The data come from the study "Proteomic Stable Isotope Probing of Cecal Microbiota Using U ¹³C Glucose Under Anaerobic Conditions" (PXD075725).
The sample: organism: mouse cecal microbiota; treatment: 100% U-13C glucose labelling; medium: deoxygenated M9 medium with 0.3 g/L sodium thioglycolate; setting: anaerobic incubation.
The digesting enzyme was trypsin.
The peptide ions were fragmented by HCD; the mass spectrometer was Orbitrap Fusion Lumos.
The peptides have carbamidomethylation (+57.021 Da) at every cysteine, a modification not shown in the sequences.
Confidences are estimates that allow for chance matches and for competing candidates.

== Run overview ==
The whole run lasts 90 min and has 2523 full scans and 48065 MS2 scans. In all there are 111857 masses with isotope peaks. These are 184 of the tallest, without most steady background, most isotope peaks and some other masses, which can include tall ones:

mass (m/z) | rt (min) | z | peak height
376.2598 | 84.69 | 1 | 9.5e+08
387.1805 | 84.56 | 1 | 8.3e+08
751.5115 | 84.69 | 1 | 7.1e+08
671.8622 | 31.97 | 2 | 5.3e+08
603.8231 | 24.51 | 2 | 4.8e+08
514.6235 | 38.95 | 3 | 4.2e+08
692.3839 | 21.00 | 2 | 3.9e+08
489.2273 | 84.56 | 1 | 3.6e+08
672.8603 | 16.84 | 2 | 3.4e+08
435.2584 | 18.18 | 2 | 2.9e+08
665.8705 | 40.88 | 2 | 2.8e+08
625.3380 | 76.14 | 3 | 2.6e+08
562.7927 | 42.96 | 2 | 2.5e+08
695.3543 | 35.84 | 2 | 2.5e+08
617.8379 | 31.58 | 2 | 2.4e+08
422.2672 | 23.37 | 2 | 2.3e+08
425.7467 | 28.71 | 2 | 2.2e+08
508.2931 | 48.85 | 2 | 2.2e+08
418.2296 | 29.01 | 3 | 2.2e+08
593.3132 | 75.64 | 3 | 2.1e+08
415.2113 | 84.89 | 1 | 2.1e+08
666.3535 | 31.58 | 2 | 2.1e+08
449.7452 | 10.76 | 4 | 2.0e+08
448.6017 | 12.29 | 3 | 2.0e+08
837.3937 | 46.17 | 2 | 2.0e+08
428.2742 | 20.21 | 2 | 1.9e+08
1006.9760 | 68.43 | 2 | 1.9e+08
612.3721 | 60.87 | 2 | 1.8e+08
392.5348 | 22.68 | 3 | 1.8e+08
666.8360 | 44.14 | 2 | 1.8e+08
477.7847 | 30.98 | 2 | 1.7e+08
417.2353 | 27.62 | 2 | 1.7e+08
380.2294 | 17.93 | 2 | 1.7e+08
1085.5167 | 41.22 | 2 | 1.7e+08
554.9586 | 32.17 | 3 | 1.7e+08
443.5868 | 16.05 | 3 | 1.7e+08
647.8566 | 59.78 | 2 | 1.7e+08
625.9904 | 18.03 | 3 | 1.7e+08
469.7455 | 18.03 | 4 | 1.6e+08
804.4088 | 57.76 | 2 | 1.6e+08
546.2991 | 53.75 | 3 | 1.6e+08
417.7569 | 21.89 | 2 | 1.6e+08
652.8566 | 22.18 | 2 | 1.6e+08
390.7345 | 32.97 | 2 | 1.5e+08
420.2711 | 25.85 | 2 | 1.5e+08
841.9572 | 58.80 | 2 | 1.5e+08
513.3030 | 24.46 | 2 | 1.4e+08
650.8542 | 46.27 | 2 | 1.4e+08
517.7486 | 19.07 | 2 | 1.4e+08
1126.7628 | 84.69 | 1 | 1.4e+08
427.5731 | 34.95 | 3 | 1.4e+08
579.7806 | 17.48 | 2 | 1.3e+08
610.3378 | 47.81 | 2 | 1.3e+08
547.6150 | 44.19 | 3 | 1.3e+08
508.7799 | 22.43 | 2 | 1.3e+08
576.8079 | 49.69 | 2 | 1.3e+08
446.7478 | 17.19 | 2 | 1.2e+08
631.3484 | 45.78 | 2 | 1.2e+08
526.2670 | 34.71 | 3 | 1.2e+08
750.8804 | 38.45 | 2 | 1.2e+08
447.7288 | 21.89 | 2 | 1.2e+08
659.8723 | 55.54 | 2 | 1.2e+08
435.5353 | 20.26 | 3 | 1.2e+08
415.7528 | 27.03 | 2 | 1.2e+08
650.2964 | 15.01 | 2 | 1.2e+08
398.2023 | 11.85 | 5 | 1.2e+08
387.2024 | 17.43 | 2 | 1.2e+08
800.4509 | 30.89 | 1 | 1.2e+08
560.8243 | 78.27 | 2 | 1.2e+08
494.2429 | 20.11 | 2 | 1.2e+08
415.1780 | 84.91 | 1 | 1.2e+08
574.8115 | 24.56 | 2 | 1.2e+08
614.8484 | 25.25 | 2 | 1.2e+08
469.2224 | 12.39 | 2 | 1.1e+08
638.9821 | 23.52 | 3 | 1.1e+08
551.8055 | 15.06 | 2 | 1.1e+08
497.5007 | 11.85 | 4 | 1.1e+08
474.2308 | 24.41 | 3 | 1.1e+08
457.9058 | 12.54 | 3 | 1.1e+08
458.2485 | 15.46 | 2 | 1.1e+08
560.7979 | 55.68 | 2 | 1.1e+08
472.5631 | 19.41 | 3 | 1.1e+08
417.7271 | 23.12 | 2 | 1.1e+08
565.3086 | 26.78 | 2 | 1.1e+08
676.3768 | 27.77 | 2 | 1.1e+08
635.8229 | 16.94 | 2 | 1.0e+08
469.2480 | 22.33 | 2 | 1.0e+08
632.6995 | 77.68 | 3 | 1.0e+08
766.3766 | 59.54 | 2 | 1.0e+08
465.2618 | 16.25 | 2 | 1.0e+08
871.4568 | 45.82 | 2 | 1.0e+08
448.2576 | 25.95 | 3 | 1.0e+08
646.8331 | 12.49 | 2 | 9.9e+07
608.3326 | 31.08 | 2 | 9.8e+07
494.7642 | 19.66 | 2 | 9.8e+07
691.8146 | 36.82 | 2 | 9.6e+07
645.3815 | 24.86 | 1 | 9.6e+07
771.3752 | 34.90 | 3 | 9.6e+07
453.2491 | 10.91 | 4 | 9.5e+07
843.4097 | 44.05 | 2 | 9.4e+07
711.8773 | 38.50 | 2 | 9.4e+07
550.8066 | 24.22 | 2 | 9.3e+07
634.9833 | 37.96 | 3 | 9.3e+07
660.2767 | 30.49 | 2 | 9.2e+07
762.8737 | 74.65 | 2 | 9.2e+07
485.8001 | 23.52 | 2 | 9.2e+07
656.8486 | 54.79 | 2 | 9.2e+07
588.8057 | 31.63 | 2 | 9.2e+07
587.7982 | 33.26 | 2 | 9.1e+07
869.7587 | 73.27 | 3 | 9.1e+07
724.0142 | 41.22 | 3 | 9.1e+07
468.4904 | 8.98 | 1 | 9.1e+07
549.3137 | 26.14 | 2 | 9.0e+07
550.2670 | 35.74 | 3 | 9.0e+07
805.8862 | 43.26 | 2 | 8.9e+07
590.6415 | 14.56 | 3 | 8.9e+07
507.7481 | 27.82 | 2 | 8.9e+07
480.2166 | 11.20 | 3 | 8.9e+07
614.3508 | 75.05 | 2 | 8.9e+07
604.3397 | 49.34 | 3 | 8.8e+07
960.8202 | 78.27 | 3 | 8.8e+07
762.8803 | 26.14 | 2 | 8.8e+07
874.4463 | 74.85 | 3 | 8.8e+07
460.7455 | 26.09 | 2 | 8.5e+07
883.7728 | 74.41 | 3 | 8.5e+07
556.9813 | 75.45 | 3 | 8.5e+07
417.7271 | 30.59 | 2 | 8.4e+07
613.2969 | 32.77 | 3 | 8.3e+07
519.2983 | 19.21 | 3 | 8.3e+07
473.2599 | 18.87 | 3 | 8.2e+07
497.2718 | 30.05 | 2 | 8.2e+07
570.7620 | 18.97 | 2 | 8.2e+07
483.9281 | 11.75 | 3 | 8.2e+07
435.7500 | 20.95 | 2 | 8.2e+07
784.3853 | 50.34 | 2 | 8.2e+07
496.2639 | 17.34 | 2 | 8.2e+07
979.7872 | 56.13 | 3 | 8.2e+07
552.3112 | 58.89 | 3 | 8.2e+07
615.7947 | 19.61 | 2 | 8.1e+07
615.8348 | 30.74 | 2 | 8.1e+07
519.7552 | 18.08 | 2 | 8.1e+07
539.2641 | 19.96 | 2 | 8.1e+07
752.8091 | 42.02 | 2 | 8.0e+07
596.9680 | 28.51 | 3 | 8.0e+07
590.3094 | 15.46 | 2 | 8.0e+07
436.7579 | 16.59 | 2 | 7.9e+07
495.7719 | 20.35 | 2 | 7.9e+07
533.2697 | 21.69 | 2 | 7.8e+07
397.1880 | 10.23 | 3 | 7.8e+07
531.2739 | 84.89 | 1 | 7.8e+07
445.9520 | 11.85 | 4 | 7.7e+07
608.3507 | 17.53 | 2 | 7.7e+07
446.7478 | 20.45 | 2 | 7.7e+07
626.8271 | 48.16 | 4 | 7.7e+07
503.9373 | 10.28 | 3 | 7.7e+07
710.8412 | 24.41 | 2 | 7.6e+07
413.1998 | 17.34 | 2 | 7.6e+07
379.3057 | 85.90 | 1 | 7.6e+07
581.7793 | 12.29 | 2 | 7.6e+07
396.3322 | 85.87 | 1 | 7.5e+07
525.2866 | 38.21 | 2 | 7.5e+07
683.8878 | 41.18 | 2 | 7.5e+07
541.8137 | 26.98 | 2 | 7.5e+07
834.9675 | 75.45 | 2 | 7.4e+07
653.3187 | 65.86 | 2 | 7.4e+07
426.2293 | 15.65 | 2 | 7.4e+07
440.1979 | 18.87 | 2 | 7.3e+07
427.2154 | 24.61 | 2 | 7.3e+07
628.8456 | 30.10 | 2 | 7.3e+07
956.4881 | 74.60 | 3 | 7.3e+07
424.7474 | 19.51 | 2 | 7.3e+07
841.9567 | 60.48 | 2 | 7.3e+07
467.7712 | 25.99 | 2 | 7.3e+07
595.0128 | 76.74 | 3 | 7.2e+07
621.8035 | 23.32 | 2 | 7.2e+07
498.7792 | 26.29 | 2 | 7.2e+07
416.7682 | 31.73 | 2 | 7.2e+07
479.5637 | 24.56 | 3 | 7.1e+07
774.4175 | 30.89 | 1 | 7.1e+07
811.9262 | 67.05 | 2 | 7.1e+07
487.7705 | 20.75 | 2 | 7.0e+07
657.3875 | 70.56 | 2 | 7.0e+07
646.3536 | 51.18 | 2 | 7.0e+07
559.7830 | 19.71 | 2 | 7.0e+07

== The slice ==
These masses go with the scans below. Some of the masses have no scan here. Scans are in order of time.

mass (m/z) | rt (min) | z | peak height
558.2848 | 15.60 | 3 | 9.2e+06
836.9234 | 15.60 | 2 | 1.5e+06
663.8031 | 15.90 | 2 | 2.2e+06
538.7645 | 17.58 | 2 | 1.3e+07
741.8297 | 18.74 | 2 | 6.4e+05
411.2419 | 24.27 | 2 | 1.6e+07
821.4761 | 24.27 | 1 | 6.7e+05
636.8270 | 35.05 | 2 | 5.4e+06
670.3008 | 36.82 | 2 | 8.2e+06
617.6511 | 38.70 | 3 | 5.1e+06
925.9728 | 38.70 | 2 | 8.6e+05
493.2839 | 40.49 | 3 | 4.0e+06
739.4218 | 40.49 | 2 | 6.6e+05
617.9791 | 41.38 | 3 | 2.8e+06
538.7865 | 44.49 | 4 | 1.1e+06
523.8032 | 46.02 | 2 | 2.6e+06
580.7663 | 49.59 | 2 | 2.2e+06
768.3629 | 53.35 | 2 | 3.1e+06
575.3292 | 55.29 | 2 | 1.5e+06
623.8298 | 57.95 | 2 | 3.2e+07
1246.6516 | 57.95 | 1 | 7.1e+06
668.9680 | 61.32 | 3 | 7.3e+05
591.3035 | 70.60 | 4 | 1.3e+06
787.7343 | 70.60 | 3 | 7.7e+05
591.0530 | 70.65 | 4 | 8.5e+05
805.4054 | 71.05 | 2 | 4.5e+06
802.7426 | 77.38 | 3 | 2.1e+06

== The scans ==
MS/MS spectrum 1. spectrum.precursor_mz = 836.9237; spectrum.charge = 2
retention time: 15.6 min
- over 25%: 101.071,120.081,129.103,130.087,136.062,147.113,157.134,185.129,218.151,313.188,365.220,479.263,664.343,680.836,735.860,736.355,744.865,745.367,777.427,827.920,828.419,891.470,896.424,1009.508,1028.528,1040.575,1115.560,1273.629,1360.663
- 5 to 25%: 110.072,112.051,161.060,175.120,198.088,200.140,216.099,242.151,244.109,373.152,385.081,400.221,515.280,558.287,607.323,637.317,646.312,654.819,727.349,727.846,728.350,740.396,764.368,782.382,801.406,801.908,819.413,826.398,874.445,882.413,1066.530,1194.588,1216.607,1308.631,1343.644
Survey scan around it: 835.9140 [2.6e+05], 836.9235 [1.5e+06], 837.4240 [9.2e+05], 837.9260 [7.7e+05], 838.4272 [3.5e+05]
Fragment assignments: 147.11 is y1, 218.15 is y2, 365.22 is y3, 479.26 is y4, 607.32 is y5, 664.34 is y6, 777.43 is y7, 891.47 is y8, 1028.53 is y9, 1115.56 is y10, 1216.61 is y11, 1273.63 is y12, 637.32 is y12^2, 1360.66 is y13, 680.84 is y13^2, 744.87 is y14^2, 801.41 is y15^2, 185.13 is b2, 313.19 is b3, 400.22 is b4, 558.29 is b6, 782.38 is b8, 896.42 is b9, 1009.51 is b10, 1066.53 is b11, 1194.59 is b12, 1308.63 is b13, 654.82 is b13^2, 728.35 is b14^2, 129.10 is y1-H2O, 130.09 is y1-NH3, 200.14 is y2-H2O, 874.45 is y8-NH3, 1343.64 is y13-NH3, 735.86 is y14-H2O^2, 736.36 is y14-NH3^2, 764.37 is b8-H2O, 646.31 is b13-NH3^2, 157.13 is a2, 827.92 is p-H2O^2, 828.42 is p-NH3^2, 198.09 is int QS-H2O, 216.10 is int QS, 242.15 is int LQ, 101.07 is imm. Q, 110.07 is imm. H, 120.08 is imm. F, 745.37 is y14^2+i, 801.91 is y15^2+i
ID: ALQSGTSHNLGQNFAK
Confidence in the match: 0.99

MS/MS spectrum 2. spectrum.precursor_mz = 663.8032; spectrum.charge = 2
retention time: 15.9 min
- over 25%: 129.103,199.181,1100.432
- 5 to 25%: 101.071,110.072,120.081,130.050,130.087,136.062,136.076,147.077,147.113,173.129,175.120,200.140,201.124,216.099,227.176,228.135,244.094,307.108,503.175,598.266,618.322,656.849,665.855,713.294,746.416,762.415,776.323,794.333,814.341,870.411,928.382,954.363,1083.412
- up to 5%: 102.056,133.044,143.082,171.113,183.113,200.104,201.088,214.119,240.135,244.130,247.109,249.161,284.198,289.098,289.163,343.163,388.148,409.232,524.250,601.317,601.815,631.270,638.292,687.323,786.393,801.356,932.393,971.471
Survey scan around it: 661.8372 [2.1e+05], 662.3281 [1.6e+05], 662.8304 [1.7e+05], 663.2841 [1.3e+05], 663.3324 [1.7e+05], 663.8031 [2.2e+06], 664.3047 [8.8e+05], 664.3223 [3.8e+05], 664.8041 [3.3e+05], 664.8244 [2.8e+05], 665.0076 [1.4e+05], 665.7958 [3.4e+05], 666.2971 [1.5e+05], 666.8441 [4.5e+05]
Fragment assignments: 147.08 is y1, 307.11 is y2, 598.27 is y4, 713.29 is y5, 814.34 is y6, 928.38 is y7, 1100.43 is y9, 227.18 is b2, 284.20 is b3, 130.05 is y1-NH3, 289.10 is y2-H2O, 1083.41 is y9-NH3, 199.18 is a2, 171.11 is int IG, 216.10 is int NT, 244.13 is int DK, 388.15 is int GDNT, 101.07 is imm. Q, 133.04 is imm. C(cam), 136.08 is imm. Y
ID: IIGDNTDKYCQ
Confidence in the match: 0.99

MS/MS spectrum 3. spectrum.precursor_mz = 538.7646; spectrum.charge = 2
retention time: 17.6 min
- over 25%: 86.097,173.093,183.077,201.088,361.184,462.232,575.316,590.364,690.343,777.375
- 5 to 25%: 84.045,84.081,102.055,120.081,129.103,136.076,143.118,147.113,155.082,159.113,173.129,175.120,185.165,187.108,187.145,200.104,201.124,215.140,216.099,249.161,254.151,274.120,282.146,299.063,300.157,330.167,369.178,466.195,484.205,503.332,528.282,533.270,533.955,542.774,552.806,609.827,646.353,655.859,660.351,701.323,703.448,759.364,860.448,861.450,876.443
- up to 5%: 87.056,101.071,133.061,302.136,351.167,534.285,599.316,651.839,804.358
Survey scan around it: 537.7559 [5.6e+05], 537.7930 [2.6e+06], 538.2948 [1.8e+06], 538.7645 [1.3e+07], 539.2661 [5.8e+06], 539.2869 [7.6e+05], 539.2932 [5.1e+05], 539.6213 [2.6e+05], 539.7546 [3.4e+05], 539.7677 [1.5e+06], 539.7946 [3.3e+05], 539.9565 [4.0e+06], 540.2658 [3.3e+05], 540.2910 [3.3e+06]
Fragment assignments: 175.12 is y1, 361.18 is y3, 462.23 is y4, 575.32 is y5, 690.34 is y6, 777.38 is y7, 876.44 is y8, 201.09 is b2, 300.16 is b3, 759.36 is y7-H2O, 183.08 is b2-H2O, 282.15 is b3-H2O, 369.18 is b4-H2O, 484.21 is b5-H2O, 102.06 is a1, 173.09 is a2, 159.11 is int VS-CO, 187.11 is int VS, 187.15 is int LT-CO, 215.14 is int LT, 302.14 is int VSD, 330.17 is int DLT, 84.05 is imm. E-H2O, 86.10 is imm. L/I
ID: EAVSDLTGER
Confidence in the match: 0.99

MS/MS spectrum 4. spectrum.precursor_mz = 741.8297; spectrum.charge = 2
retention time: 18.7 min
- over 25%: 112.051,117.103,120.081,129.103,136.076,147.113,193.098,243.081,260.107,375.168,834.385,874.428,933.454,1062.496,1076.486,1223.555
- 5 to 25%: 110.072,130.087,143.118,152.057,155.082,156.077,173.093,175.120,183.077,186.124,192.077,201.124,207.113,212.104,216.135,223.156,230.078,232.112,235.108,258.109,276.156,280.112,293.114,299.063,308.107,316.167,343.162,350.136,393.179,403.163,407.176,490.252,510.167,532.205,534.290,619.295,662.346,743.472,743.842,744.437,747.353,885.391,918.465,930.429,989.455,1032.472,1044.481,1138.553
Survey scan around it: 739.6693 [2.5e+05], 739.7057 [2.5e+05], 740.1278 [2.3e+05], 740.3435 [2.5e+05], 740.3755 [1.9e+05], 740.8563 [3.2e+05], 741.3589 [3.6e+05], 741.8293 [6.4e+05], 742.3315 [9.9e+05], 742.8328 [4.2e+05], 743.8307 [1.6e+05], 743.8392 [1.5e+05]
Fragment assignments: 147.11 is y1, 276.16 is y2, 490.25 is y4, 619.30 is y5, 747.35 is y6, 834.39 is y7, 933.45 is y8, 1062.50 is y9, 258.11 is b3, 129.10 is y1-H2O, 130.09 is y1-NH3, 1044.48 is y9-H2O, 183.08 is b2-H2O, 403.16 is b4-H2O, 532.21 is b5-H2O, 173.09 is a2, 350.14 is int GYE, 136.08 is imm. Y
ID: EAGYEVSQEDVEK
Confidence in the match: 0.99

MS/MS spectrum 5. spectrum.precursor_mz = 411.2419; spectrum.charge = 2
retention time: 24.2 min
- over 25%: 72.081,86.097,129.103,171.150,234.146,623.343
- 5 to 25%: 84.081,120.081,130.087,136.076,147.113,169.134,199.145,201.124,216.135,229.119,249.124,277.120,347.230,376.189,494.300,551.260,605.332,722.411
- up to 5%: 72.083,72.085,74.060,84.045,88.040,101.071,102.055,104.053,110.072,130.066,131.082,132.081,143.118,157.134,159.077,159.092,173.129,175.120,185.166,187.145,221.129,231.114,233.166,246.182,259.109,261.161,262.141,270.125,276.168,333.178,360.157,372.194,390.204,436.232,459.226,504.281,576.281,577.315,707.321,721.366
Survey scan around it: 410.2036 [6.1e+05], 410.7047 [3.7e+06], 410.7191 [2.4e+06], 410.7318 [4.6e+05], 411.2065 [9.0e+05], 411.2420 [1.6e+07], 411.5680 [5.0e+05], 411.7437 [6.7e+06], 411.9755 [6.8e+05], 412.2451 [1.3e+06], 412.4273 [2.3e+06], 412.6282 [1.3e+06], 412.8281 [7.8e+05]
Fragment assignments: 147.11 is y1, 234.15 is y2, 347.23 is y3, 494.30 is y4, 623.34 is y5, 722.41 is y6, 199.15 is b2, 129.10 is y1-H2O, 130.09 is y1-NH3, 216.14 is y2-H2O, 605.33 is y5-H2O, 171.15 is a2, 173.13 is int LS-CO, 201.12 is int LS, 229.12 is int VE, 233.17 is int FL-CO, 249.12 is int EF-CO, 259.11 is int EF-H2O, 261.16 is int FL, 277.12 is int EF, 372.19 is int EFL-H2O, 376.19 is int VEF, 390.20 is int EFL, 72.08 is imm. V, 84.05 is imm. E-H2O, 84.08 is imm. K-NH3, 86.10 is imm. L/I, 102.06 is imm. E, 120.08 is imm. F
ID: VVEFLSK
Confidence in the match: 0.98

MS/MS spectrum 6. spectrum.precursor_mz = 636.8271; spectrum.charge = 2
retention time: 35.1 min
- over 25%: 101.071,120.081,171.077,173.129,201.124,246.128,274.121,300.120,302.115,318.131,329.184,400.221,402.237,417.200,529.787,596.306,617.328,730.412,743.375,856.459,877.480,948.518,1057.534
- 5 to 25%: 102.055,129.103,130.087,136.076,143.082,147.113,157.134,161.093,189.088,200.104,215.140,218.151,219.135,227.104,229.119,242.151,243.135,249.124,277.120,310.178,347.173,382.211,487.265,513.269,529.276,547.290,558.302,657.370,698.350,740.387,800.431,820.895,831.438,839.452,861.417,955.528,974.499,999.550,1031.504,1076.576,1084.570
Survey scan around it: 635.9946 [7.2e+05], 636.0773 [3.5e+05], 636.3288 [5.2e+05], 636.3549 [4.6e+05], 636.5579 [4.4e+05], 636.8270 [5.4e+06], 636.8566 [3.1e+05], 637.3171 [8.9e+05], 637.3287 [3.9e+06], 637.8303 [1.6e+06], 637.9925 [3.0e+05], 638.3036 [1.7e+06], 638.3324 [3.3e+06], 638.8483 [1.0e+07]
Fragment assignments: 147.11 is y1, 310.18 is y2, 596.31 is y5, 743.38 is y6, 856.46 is y7, 955.53 is y8, 1084.57 is y9, 189.09 is b2, 318.13 is b3, 417.20 is b4, 129.10 is y1-H2O, 130.09 is y1-NH3, 171.08 is b2-H2O, 300.12 is b3-H2O, 161.09 is a2, 101.07 is imm. Q, 102.06 is imm. E, 120.08 is imm. F, 136.08 is imm. Y
ID: STEVLFGTQYK
Confidence in the match: 0.99

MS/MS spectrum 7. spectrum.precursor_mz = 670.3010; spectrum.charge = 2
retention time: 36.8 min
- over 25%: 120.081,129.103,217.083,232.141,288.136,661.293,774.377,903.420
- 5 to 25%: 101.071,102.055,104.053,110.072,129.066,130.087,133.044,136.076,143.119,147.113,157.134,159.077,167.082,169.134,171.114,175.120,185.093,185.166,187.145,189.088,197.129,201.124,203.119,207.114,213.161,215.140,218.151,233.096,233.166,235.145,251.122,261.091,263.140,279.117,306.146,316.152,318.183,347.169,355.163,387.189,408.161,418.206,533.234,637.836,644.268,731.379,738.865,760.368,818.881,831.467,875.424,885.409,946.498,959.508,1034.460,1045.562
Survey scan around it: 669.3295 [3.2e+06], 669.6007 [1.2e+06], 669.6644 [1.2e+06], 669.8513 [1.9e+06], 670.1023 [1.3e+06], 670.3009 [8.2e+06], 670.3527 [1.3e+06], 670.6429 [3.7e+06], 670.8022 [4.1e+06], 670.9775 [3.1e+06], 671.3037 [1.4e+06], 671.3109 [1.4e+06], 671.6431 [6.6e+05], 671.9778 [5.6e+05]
Fragment assignments: 175.12 is y1, 232.14 is y2, 347.17 is y3, 418.21 is y4, 533.23 is y5, 661.29 is y6, 774.38 is y7, 903.42 is y8, 1034.46 is y9, 159.08 is b2, 306.15 is b3, 644.27 is y6-NH3, 885.41 is y8-H2O, 288.14 is b3-H2O, 233.10 is int ME-CO, 251.12 is int FM-CO, 261.09 is int ME, 279.12 is int FM, 408.16 is int FME, 101.07 is imm. Q, 102.06 is imm. E, 104.05 is imm. M, 120.08 is imm. F
ID: ASFMELQDADGR
Confidence in the match: 0.99

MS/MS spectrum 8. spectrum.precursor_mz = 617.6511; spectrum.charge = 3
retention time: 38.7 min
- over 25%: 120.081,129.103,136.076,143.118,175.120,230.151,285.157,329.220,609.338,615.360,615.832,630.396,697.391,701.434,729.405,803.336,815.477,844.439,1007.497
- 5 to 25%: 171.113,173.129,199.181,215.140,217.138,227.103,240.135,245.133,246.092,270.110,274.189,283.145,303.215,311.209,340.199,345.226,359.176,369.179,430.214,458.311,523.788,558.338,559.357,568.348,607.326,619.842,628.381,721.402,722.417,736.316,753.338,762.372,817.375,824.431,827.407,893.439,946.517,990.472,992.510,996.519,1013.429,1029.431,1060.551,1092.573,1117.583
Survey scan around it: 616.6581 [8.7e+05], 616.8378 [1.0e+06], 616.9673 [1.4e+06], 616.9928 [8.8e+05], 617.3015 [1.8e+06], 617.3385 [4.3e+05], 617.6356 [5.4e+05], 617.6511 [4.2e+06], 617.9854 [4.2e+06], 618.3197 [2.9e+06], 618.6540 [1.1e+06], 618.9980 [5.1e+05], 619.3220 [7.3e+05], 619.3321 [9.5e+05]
Fragment assignments: 175.12 is y1, 274.19 is y2, 558.34 is y5, 615.36 is y6, 729.41 is y7, 844.44 is y8, 1007.50 is y9, 230.15 is b2, 329.22 is b3, 568.35 is b6, 697.39 is b7, 827.41 is y8-NH3, 990.47 is y9-NH3, 311.21 is b3-H2O, 240.14 is int PAA, 285.16 is int GNL, 369.18 is int PAAE, 120.08 is imm. F, 136.08 is imm. Y
ID: TKVPAAEFYDNGGNLVR
Confidence in the match: 0.99

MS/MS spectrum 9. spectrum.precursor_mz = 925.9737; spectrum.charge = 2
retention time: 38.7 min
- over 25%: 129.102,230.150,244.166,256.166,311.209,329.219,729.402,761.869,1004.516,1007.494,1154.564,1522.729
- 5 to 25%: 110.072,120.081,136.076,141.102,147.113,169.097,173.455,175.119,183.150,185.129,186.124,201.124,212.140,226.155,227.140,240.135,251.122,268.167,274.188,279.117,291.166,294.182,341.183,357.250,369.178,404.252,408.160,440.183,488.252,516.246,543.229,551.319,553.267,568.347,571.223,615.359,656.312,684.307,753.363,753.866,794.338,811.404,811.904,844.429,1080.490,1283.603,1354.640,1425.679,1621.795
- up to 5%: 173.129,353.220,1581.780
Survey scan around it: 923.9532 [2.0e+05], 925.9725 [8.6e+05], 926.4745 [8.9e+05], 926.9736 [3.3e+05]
Same neutral mass as scan 8, at another charge and at about the same time. Recurring here: that scan's b3, b6, y1, y2, y6, y7, y8 and y9.
Fragment assignments: 175.12 is y1, 274.19 is y2, 615.36 is y6, 729.40 is y7, 844.43 is y8, 1007.49 is y9, 1154.56 is y10, 1283.60 is y11, 1354.64 is y12, 1425.68 is y13, 1522.73 is y14, 761.87 is y14^2, 1621.80 is y15, 811.40 is y15^2, 230.15 is b2, 329.22 is b3, 568.35 is b6, 753.36 is y14-NH3^2, 212.14 is b2-H2O, 311.21 is b3-H2O, 551.32 is b6-NH3, 553.27 is b10-NH3^2, 141.10 is int PA-CO, 169.10 is int PA, 240.14 is int PAA, 268.17 is int VPA, 369.18 is int PAAE, 440.18 is int EFY, 516.25 is int PAAEF, 120.08 is imm. F, 136.08 is imm. Y, 753.87 is y14-NH3^2+i, 811.90 is y15^2+i
ID: TKVPAAEFYDNGGNLVR
Confidence in the match: 0.99

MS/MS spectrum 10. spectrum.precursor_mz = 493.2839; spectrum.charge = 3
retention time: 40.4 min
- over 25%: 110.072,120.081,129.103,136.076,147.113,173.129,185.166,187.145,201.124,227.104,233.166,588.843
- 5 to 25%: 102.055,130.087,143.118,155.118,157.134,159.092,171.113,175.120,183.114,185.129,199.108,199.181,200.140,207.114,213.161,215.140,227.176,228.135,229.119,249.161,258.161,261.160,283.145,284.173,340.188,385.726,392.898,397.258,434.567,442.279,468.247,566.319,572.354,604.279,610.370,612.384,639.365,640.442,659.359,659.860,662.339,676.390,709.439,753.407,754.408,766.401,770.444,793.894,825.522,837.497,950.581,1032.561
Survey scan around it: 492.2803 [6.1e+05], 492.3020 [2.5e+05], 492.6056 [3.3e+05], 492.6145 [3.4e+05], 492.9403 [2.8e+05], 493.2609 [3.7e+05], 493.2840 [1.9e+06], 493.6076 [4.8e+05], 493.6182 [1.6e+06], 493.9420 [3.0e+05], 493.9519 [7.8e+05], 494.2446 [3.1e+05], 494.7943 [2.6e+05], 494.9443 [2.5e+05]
Fragment assignments: 147.11 is y1, 284.17 is y2, 397.26 is y3, 610.37 is y5, 709.44 is y6, 837.50 is y7, 950.58 is y8, 588.84 is y10^2, 392.90 is y10^3, 639.37 is y11^2, 201.12 is b2, 129.10 is y1-H2O, 130.09 is y1-NH3, 183.11 is b2-H2O, 173.13 is a2, 340.19 is int PEI, 468.25 is int PEIQ, 102.06 is imm. E, 110.07 is imm. H
ID: LSTPEIQVNVLHK
Confidence in the match: 0.99

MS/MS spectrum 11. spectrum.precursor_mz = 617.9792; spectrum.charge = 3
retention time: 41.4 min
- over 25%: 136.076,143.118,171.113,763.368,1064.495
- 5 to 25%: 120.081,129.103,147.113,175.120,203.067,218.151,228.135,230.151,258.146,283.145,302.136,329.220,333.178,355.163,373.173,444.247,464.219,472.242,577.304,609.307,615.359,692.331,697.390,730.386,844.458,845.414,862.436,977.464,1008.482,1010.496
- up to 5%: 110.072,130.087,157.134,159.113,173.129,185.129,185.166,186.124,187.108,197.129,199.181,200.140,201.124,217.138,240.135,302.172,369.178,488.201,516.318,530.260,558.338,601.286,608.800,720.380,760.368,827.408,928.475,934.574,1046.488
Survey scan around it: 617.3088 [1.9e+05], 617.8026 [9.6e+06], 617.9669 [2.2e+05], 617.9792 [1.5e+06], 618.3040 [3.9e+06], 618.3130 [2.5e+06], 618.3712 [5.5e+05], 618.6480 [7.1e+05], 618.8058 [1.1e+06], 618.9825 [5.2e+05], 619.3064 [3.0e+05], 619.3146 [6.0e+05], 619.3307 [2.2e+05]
Relative to scan 9, the neutral mass is about 0.98 Da heavier. Shared peaks include that scan's b2, b3, y1 and y6. Moved by the same mass: that scan's y7 to 730.39, y8 to 845.41, y9 to 1008.48.
Fragment assignments: 175.12 is y1, 558.34 is y5, 615.36 is y6, 730.39 is y7, 845.41 is y8, 1008.48 is y9, 230.15 is b2, 329.22 is b3, 697.39 is b7, 844.46 is b8, 827.41 is y8-H2O, 120.08 is imm. F, 136.08 is imm. Y
ID: TKVPAAEFYDN[Deamidated]GGNLVR
Confidence in the match: 0.99

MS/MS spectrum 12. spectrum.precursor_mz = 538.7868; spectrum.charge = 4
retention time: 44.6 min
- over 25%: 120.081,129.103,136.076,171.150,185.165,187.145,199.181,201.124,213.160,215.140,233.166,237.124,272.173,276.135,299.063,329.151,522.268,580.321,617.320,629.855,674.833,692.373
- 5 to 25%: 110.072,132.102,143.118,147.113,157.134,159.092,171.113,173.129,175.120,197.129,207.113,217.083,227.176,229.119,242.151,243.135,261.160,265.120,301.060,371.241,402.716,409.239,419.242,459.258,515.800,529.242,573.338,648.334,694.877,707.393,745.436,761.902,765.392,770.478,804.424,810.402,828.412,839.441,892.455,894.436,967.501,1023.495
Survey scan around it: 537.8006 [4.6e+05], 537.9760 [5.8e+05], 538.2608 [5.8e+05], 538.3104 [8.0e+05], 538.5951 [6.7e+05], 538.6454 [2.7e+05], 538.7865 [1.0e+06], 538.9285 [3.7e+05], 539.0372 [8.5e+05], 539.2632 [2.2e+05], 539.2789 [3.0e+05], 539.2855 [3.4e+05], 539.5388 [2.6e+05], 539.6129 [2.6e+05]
Fragment assignments: 147.11 is y1, 804.42 is y7, 402.72 is y7^2, 459.26 is y8^2, 629.86 is y11^2, 894.44 is b8, 129.10 is y1-H2O, 120.08 is imm. F, 136.08 is imm. Y
ID: FYPSASIQEIVLDNSKNVK
Confidence in the match: 0.75
Close rivals: none of these (prob. 0.25)

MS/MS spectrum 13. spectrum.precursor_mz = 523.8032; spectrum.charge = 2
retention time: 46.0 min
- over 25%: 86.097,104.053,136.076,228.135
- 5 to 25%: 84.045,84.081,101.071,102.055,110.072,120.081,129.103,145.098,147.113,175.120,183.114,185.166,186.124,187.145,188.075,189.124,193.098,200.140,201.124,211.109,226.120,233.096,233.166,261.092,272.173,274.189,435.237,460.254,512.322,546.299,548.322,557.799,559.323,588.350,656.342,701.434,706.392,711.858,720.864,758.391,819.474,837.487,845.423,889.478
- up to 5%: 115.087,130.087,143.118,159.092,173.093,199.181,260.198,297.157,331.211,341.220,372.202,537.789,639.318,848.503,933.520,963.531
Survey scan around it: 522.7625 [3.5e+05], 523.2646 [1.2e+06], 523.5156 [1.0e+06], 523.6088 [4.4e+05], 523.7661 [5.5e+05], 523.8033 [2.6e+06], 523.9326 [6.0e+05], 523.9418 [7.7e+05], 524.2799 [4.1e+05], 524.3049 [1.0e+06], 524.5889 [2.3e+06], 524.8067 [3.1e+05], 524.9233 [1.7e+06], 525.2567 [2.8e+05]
Fragment assignments: 175.12 is y1, 274.19 is y2, 331.21 is y3, 460.25 is y4, 559.32 is y5, 706.39 is y6, 819.47 is y7, 933.52 is y8, 228.14 is b2, 341.22 is b3, 211.11 is b2-NH3, 200.14 is a2, 84.05 is imm. E-H2O, 86.10 is imm. L/I, 102.06 is imm. E, 120.08 is imm. F
ID: INIFVEGVR
Confidence in the match: 0.99
Likely interfering peptide: MEGYQDFLKGEVR, 3+, precursor 524.59. Ions: 261.09 is b2, 588.35 is y5, 701.43 is y6, 848.50 is y7, 963.53 is y8

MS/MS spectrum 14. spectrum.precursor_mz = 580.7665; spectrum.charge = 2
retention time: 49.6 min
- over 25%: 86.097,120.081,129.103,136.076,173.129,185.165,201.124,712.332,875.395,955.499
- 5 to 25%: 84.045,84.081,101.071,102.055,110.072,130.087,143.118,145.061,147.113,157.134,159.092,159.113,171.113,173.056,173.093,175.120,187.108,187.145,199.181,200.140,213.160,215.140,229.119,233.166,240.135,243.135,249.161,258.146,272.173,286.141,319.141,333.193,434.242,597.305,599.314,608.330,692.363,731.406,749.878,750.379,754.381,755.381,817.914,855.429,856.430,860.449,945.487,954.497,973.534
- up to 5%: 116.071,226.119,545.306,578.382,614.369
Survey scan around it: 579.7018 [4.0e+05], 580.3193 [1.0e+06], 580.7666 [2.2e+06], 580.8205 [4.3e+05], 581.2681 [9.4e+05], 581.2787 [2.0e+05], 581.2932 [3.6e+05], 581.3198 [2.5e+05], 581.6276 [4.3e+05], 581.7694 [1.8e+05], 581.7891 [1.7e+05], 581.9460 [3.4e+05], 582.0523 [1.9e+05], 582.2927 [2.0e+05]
Fragment assignments: 147.11 is y1, 333.19 is y2, 434.24 is y3, 597.31 is y4, 712.33 is y5, 875.40 is y6, 173.06 is b2, 286.14 is b3, 129.10 is y1-H2O, 130.09 is y1-NH3, 145.06 is a2, 258.15 is a3, 84.08 is imm. K-NH3, 86.10 is imm. L/I, 136.08 is imm. Y, 159.09 is imm. W
ID: DGIYDYTWK
Confidence in the match: 0.99

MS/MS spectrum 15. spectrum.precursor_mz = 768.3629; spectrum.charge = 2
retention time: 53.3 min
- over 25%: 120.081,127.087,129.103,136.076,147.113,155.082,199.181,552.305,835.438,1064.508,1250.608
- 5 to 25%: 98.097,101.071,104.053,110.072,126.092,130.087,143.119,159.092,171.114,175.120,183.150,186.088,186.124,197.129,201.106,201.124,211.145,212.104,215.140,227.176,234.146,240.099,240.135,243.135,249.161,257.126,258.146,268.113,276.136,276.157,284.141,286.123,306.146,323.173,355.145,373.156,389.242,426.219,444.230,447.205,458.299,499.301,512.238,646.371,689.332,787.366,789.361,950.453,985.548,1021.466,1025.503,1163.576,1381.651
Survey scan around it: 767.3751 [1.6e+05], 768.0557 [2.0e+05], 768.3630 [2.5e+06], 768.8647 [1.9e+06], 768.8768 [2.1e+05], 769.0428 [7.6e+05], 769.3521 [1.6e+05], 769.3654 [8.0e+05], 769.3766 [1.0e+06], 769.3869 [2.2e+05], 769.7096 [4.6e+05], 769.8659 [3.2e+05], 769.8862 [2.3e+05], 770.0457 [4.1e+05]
Fragment assignments: 147.11 is y1, 276.16 is y2, 389.24 is y3, 552.31 is y4, 835.44 is y6, 1064.51 is y8, 1163.58 is y9, 1250.61 is y10, 1381.65 is y11, 155.08 is b2, 286.12 is b3, 373.16 is b4, 129.10 is y1-H2O, 130.09 is y1-NH3, 258.15 is y2-H2O, 268.11 is b3-H2O, 355.15 is b4-H2O, 127.09 is a2, 215.14 is int LE-CO, 243.14 is int LE, 284.14 is int PW, 447.21 is int PWY, 689.33 is int PWYLE, 104.05 is imm. M, 136.08 is imm. Y, 159.09 is imm. W
ID: GPMSVNDPWYLEK
Confidence in the match: 0.99

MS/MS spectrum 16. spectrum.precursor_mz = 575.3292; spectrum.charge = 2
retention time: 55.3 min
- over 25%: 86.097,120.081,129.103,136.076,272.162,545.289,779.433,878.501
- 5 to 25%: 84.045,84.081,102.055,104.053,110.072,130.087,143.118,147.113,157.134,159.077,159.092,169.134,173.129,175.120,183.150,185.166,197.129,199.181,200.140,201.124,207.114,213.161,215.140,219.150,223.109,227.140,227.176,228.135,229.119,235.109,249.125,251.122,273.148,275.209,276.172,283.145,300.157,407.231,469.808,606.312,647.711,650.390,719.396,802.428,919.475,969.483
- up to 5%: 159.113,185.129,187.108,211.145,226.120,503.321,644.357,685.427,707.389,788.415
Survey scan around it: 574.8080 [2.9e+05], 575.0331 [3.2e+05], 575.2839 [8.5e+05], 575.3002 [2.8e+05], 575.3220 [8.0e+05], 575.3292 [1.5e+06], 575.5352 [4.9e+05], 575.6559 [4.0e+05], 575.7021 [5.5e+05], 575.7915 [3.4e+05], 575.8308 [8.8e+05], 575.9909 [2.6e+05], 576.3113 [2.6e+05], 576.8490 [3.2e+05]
Fragment assignments: 147.11 is y1, 503.32 is y5, 650.39 is y6, 779.43 is y7, 878.50 is y8, 159.08 is b2, 272.16 is b3, 129.10 is y1-H2O, 130.09 is y1-NH3, 84.05 is imm. E-H2O, 84.08 is imm. K-NH3, 86.10 is imm. L/I, 102.06 is imm. E, 120.08 is imm. F
ID: TGIVEFATALK
Confidence in the match: 0.99

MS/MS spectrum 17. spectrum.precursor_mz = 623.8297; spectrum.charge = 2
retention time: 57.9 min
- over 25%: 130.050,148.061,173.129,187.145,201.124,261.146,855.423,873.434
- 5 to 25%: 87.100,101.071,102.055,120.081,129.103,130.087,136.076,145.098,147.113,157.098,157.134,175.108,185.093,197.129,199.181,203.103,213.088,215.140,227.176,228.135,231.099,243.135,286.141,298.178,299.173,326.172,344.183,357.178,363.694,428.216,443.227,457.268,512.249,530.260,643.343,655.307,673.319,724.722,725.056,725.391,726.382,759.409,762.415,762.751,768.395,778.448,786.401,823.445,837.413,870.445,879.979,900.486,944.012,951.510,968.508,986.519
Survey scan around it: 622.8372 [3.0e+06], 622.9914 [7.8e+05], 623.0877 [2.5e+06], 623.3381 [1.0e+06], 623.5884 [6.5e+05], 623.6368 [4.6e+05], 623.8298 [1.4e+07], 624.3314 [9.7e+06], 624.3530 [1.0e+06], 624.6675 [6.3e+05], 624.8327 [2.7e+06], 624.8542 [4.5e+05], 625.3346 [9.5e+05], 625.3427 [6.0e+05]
Fragment assignments: 148.06 is y1, 261.15 is y2, 201.12 is b2, 530.26 is b6, 643.34 is b7, 873.43 is b9, 986.52 is b10, 130.05 is y1-H2O, 243.14 is y2-H2O, 512.25 is b6-H2O, 726.38 is b8-H2O, 855.42 is b9-H2O, 968.51 is b10-H2O, 173.13 is a2, 129.10 is int VG-CO, 157.10 is int VG, 187.15 is int IT-CO, 197.13 is int IT-H2O, 199.18 is int IL-CO, 203.10 is int TE-CO, 213.09 is int TE-H2O, 215.14 is int IT, 227.18 is int IL, 231.10 is int TE, 299.17 is int GQI, 326.17 is int ITE-H2O, 344.18 is int ITE, 457.27 is int ITEI, 101.07 is imm. Q, 102.06 is imm. E
ID: TVGSGQITEILE
Confidence in the match: 0.99

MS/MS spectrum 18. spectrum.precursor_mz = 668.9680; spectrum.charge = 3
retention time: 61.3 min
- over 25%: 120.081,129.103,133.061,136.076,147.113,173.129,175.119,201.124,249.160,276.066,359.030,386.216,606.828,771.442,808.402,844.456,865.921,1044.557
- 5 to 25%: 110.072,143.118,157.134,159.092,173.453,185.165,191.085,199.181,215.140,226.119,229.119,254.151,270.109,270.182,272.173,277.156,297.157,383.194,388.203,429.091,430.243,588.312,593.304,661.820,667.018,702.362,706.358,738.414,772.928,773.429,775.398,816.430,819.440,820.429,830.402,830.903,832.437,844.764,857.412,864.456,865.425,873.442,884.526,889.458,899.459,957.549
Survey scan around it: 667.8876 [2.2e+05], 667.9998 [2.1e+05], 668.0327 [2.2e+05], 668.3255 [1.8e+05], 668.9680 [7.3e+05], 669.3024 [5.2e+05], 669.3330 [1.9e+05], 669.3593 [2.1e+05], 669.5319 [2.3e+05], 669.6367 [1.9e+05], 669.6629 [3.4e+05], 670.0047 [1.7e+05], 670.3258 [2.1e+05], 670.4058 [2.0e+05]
Fragment assignments: 175.12 is y1, 706.36 is y6, 819.44 is y7, 702.36 is y12^2, 808.40 is y14^2, 865.43 is y15^2, 276.07 is b2, 270.11 is int PDG, 383.19 is int PDGI, 110.07 is imm. H, 136.08 is imm. Y
ID: DCNPDGIYNHIAESMIR
Confidence in the match: 0.90

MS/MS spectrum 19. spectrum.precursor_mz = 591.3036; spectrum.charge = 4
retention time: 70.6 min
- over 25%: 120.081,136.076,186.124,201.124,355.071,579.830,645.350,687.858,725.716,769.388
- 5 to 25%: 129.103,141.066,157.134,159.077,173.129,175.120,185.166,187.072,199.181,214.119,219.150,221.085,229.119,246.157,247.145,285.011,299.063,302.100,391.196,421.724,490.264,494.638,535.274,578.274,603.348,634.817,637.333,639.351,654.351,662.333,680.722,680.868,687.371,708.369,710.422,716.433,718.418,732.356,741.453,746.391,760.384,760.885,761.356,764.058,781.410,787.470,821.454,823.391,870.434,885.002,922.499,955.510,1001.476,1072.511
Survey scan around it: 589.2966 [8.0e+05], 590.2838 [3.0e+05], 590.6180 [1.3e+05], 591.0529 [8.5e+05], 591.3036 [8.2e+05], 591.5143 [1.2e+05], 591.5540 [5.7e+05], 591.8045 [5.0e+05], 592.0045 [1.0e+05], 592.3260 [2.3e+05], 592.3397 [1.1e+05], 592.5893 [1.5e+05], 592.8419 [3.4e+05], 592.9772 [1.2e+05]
Fragment assignments: 175.12 is y1, 391.20 is y3, 490.26 is y4, 603.35 is y5, 716.43 is y6, 787.47 is y7, 579.83 is y11^2, 645.35 is y12^2, 680.87 is y13^2, 746.39 is y14^2, 654.35 is y18^3, 687.37 is y19^3, 725.72 is y20^3, 764.06 is y21^3, 187.07 is b2, 302.10 is b3, 870.43 is b8, 1001.48 is b9, 1072.51 is b10, 823.39 is b16^2, 159.08 is a2
ID: ADDVLREAMAMGADKAILVTDR as its M+1 isotope
Confidence in the match: 0.99

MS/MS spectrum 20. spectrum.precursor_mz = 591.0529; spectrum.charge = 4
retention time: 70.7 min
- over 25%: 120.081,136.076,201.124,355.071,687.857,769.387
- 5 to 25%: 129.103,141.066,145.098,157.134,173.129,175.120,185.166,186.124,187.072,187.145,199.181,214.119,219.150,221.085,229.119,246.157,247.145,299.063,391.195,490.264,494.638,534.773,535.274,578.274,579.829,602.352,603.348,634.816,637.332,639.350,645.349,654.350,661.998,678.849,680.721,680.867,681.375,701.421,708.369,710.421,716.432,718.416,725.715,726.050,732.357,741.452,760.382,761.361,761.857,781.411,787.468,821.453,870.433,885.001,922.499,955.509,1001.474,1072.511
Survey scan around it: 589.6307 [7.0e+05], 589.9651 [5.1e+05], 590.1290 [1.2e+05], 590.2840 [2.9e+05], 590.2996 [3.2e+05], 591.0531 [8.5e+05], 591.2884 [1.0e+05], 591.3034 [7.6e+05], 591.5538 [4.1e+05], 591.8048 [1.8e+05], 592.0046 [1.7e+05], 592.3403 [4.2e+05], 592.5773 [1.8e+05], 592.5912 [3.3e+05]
Fragment assignments: 175.12 is y1, 391.20 is y3, 490.26 is y4, 603.35 is y5, 716.43 is y6, 787.47 is y7, 579.83 is y11^2, 645.35 is y12^2, 680.87 is y13^2, 654.35 is y18^3, 725.72 is y20^3, 187.07 is b2, 870.43 is b8, 1001.47 is b9, 1072.51 is b10, 681.38 is y13^2+i, 726.05 is y20^3+i
ID: ADDVLREAMAMGADKAILVTDR
Confidence in the match: 0.99

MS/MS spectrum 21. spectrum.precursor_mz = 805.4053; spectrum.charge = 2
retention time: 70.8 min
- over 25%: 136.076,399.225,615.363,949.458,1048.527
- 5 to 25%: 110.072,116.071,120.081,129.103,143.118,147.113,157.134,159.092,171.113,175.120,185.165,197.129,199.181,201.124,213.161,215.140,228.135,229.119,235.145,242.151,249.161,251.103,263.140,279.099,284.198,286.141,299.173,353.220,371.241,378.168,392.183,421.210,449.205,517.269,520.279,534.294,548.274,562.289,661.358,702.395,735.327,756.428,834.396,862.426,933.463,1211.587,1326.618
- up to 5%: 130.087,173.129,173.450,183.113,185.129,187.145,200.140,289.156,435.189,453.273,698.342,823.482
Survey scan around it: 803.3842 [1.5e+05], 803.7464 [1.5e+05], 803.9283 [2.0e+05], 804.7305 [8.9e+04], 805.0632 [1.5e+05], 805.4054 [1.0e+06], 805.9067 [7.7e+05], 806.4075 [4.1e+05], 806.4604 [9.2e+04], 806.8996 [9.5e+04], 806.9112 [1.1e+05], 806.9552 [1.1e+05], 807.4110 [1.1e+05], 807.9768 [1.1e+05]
Fragment assignments: 116.07 is y1, 215.14 is y2, 371.24 is y3, 615.36 is y5, 702.40 is y6, 862.43 is y7, 949.46 is y8, 1048.53 is y9, 1211.59 is y10, 1326.62 is y11, 171.11 is b2, 284.20 is b3, 399.23 is b4, 562.29 is b5, 661.36 is b6, 698.34 is b12^2, 197.13 is y2-H2O, 143.12 is a2, 534.29 is a5, 201.12 is int LD-CO, 229.12 is int LD, 235.15 is int YV-CO, 251.10 is int DY-CO, 263.14 is int YV, 279.10 is int DY, 286.14 is int GLD, 378.17 is int DYV, 392.18 is int LDY, 449.21 is int GLDY, 120.08 is imm. F, 136.08 is imm. Y
ID: IGLDYVSCSPFRVP
Confidence in the match: 0.99

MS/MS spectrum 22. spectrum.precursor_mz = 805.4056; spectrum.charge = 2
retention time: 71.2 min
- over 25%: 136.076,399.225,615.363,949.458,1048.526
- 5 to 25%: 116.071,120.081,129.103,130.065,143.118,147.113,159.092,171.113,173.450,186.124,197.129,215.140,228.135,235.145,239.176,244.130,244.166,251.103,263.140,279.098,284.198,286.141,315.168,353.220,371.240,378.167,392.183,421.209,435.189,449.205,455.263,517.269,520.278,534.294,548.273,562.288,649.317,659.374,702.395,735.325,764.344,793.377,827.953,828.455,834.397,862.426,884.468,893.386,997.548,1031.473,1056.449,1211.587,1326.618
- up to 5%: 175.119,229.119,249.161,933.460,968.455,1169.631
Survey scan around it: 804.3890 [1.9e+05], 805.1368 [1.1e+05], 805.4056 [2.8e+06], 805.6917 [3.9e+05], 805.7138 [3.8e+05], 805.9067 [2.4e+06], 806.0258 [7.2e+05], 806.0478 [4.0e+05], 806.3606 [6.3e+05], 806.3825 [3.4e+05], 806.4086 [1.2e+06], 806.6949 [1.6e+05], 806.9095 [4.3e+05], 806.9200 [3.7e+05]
The same precursor as scan 21 and at about the same time. Shared peaks include that scan's y3, y5, y6, y7, y8, y9, y10 and y11.
Fragment assignments: 116.07 is y1, 215.14 is y2, 371.24 is y3, 615.36 is y5, 702.40 is y6, 862.43 is y7, 949.46 is y8, 1048.53 is y9, 1211.59 is y10, 1326.62 is y11, 171.11 is b2, 284.20 is b3, 399.23 is b4, 562.29 is b5, 197.13 is y2-H2O, 143.12 is a2, 534.29 is a5, 229.12 is int LD, 235.15 is int YV-CO, 251.10 is int DY-CO, 263.14 is int YV, 279.10 is int DY, 286.14 is int GLD, 378.17 is int DYV, 392.18 is int LDY, 449.21 is int GLDY, 120.08 is imm. F, 136.08 is imm. Y
ID: IGLDYVSCSPFRVP
Confidence in the match: 0.99

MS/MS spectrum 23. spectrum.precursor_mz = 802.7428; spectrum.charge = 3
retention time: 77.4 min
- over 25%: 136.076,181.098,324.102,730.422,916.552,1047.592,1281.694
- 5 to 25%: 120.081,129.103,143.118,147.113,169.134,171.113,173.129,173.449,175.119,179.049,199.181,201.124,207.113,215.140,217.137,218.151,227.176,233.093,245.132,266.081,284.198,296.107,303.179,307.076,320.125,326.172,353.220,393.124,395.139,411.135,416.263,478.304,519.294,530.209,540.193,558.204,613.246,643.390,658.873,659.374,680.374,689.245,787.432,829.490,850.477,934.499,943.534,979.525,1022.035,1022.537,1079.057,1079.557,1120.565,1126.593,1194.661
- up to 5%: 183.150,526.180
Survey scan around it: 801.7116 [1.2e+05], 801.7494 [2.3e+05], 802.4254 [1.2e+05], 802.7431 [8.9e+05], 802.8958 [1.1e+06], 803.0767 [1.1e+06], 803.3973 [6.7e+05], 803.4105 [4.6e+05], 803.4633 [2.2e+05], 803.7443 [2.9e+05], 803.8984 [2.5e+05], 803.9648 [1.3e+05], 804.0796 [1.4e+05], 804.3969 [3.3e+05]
Fragment assignments: 175.12 is y1, 303.18 is y2, 416.26 is y3, 643.39 is y5, 730.42 is y6, 829.49 is y7, 943.53 is y8, 171.11 is b2, 284.20 is b3, 143.12 is a2, 120.08 is imm. F
ID: GLITDEIEEFSTQNVSNIIQR
Confidence in the match: 0.90

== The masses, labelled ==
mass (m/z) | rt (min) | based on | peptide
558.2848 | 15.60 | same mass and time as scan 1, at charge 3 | ALQSGTSHNLGQNFAK
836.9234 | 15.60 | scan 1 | ALQSGTSHNLGQNFAK
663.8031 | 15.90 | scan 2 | IIGDNTDKYCQ
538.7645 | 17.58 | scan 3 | EAVSDLTGER
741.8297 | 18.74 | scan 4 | EAGYEVSQEDVEK
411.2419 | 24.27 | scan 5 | VVEFLSK
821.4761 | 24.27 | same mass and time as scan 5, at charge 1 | VVEFLSK
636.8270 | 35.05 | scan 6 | STEVLFGTQYK
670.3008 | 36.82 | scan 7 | ASFMELQDADGR
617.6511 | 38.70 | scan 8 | TKVPAAEFYDNGGNLVR
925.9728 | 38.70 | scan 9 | TKVPAAEFYDNGGNLVR
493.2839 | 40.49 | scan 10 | LSTPEIQVNVLHK
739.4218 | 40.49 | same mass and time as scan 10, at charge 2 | LSTPEIQVNVLHK
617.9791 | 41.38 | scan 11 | TKVPAAEFYDN[Deamidated]GGNLVR
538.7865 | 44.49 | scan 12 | FYPSASIQEIVLDNSKNVK (uncertain)
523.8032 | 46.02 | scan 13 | INIFVEGVR
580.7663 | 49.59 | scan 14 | DGIYDYTWK
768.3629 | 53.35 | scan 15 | GPMSVNDPWYLEK
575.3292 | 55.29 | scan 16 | TGIVEFATALK
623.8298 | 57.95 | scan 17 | TVGSGQITEILE
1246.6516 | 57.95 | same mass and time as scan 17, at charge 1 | TVGSGQITEILE
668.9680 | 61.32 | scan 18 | DCNPDGIYNHIAESMIR
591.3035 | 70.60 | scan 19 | ADDVLREAMAMGADKAILVTDR as its M+1 isotope
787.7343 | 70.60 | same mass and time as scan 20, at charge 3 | ADDVLREAMAMGADKAILVTDR
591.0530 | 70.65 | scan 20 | ADDVLREAMAMGADKAILVTDR
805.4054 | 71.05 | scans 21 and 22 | IGLDYVSCSPFRVP
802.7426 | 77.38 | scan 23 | GLITDEIEEFSTQNVSNIIQR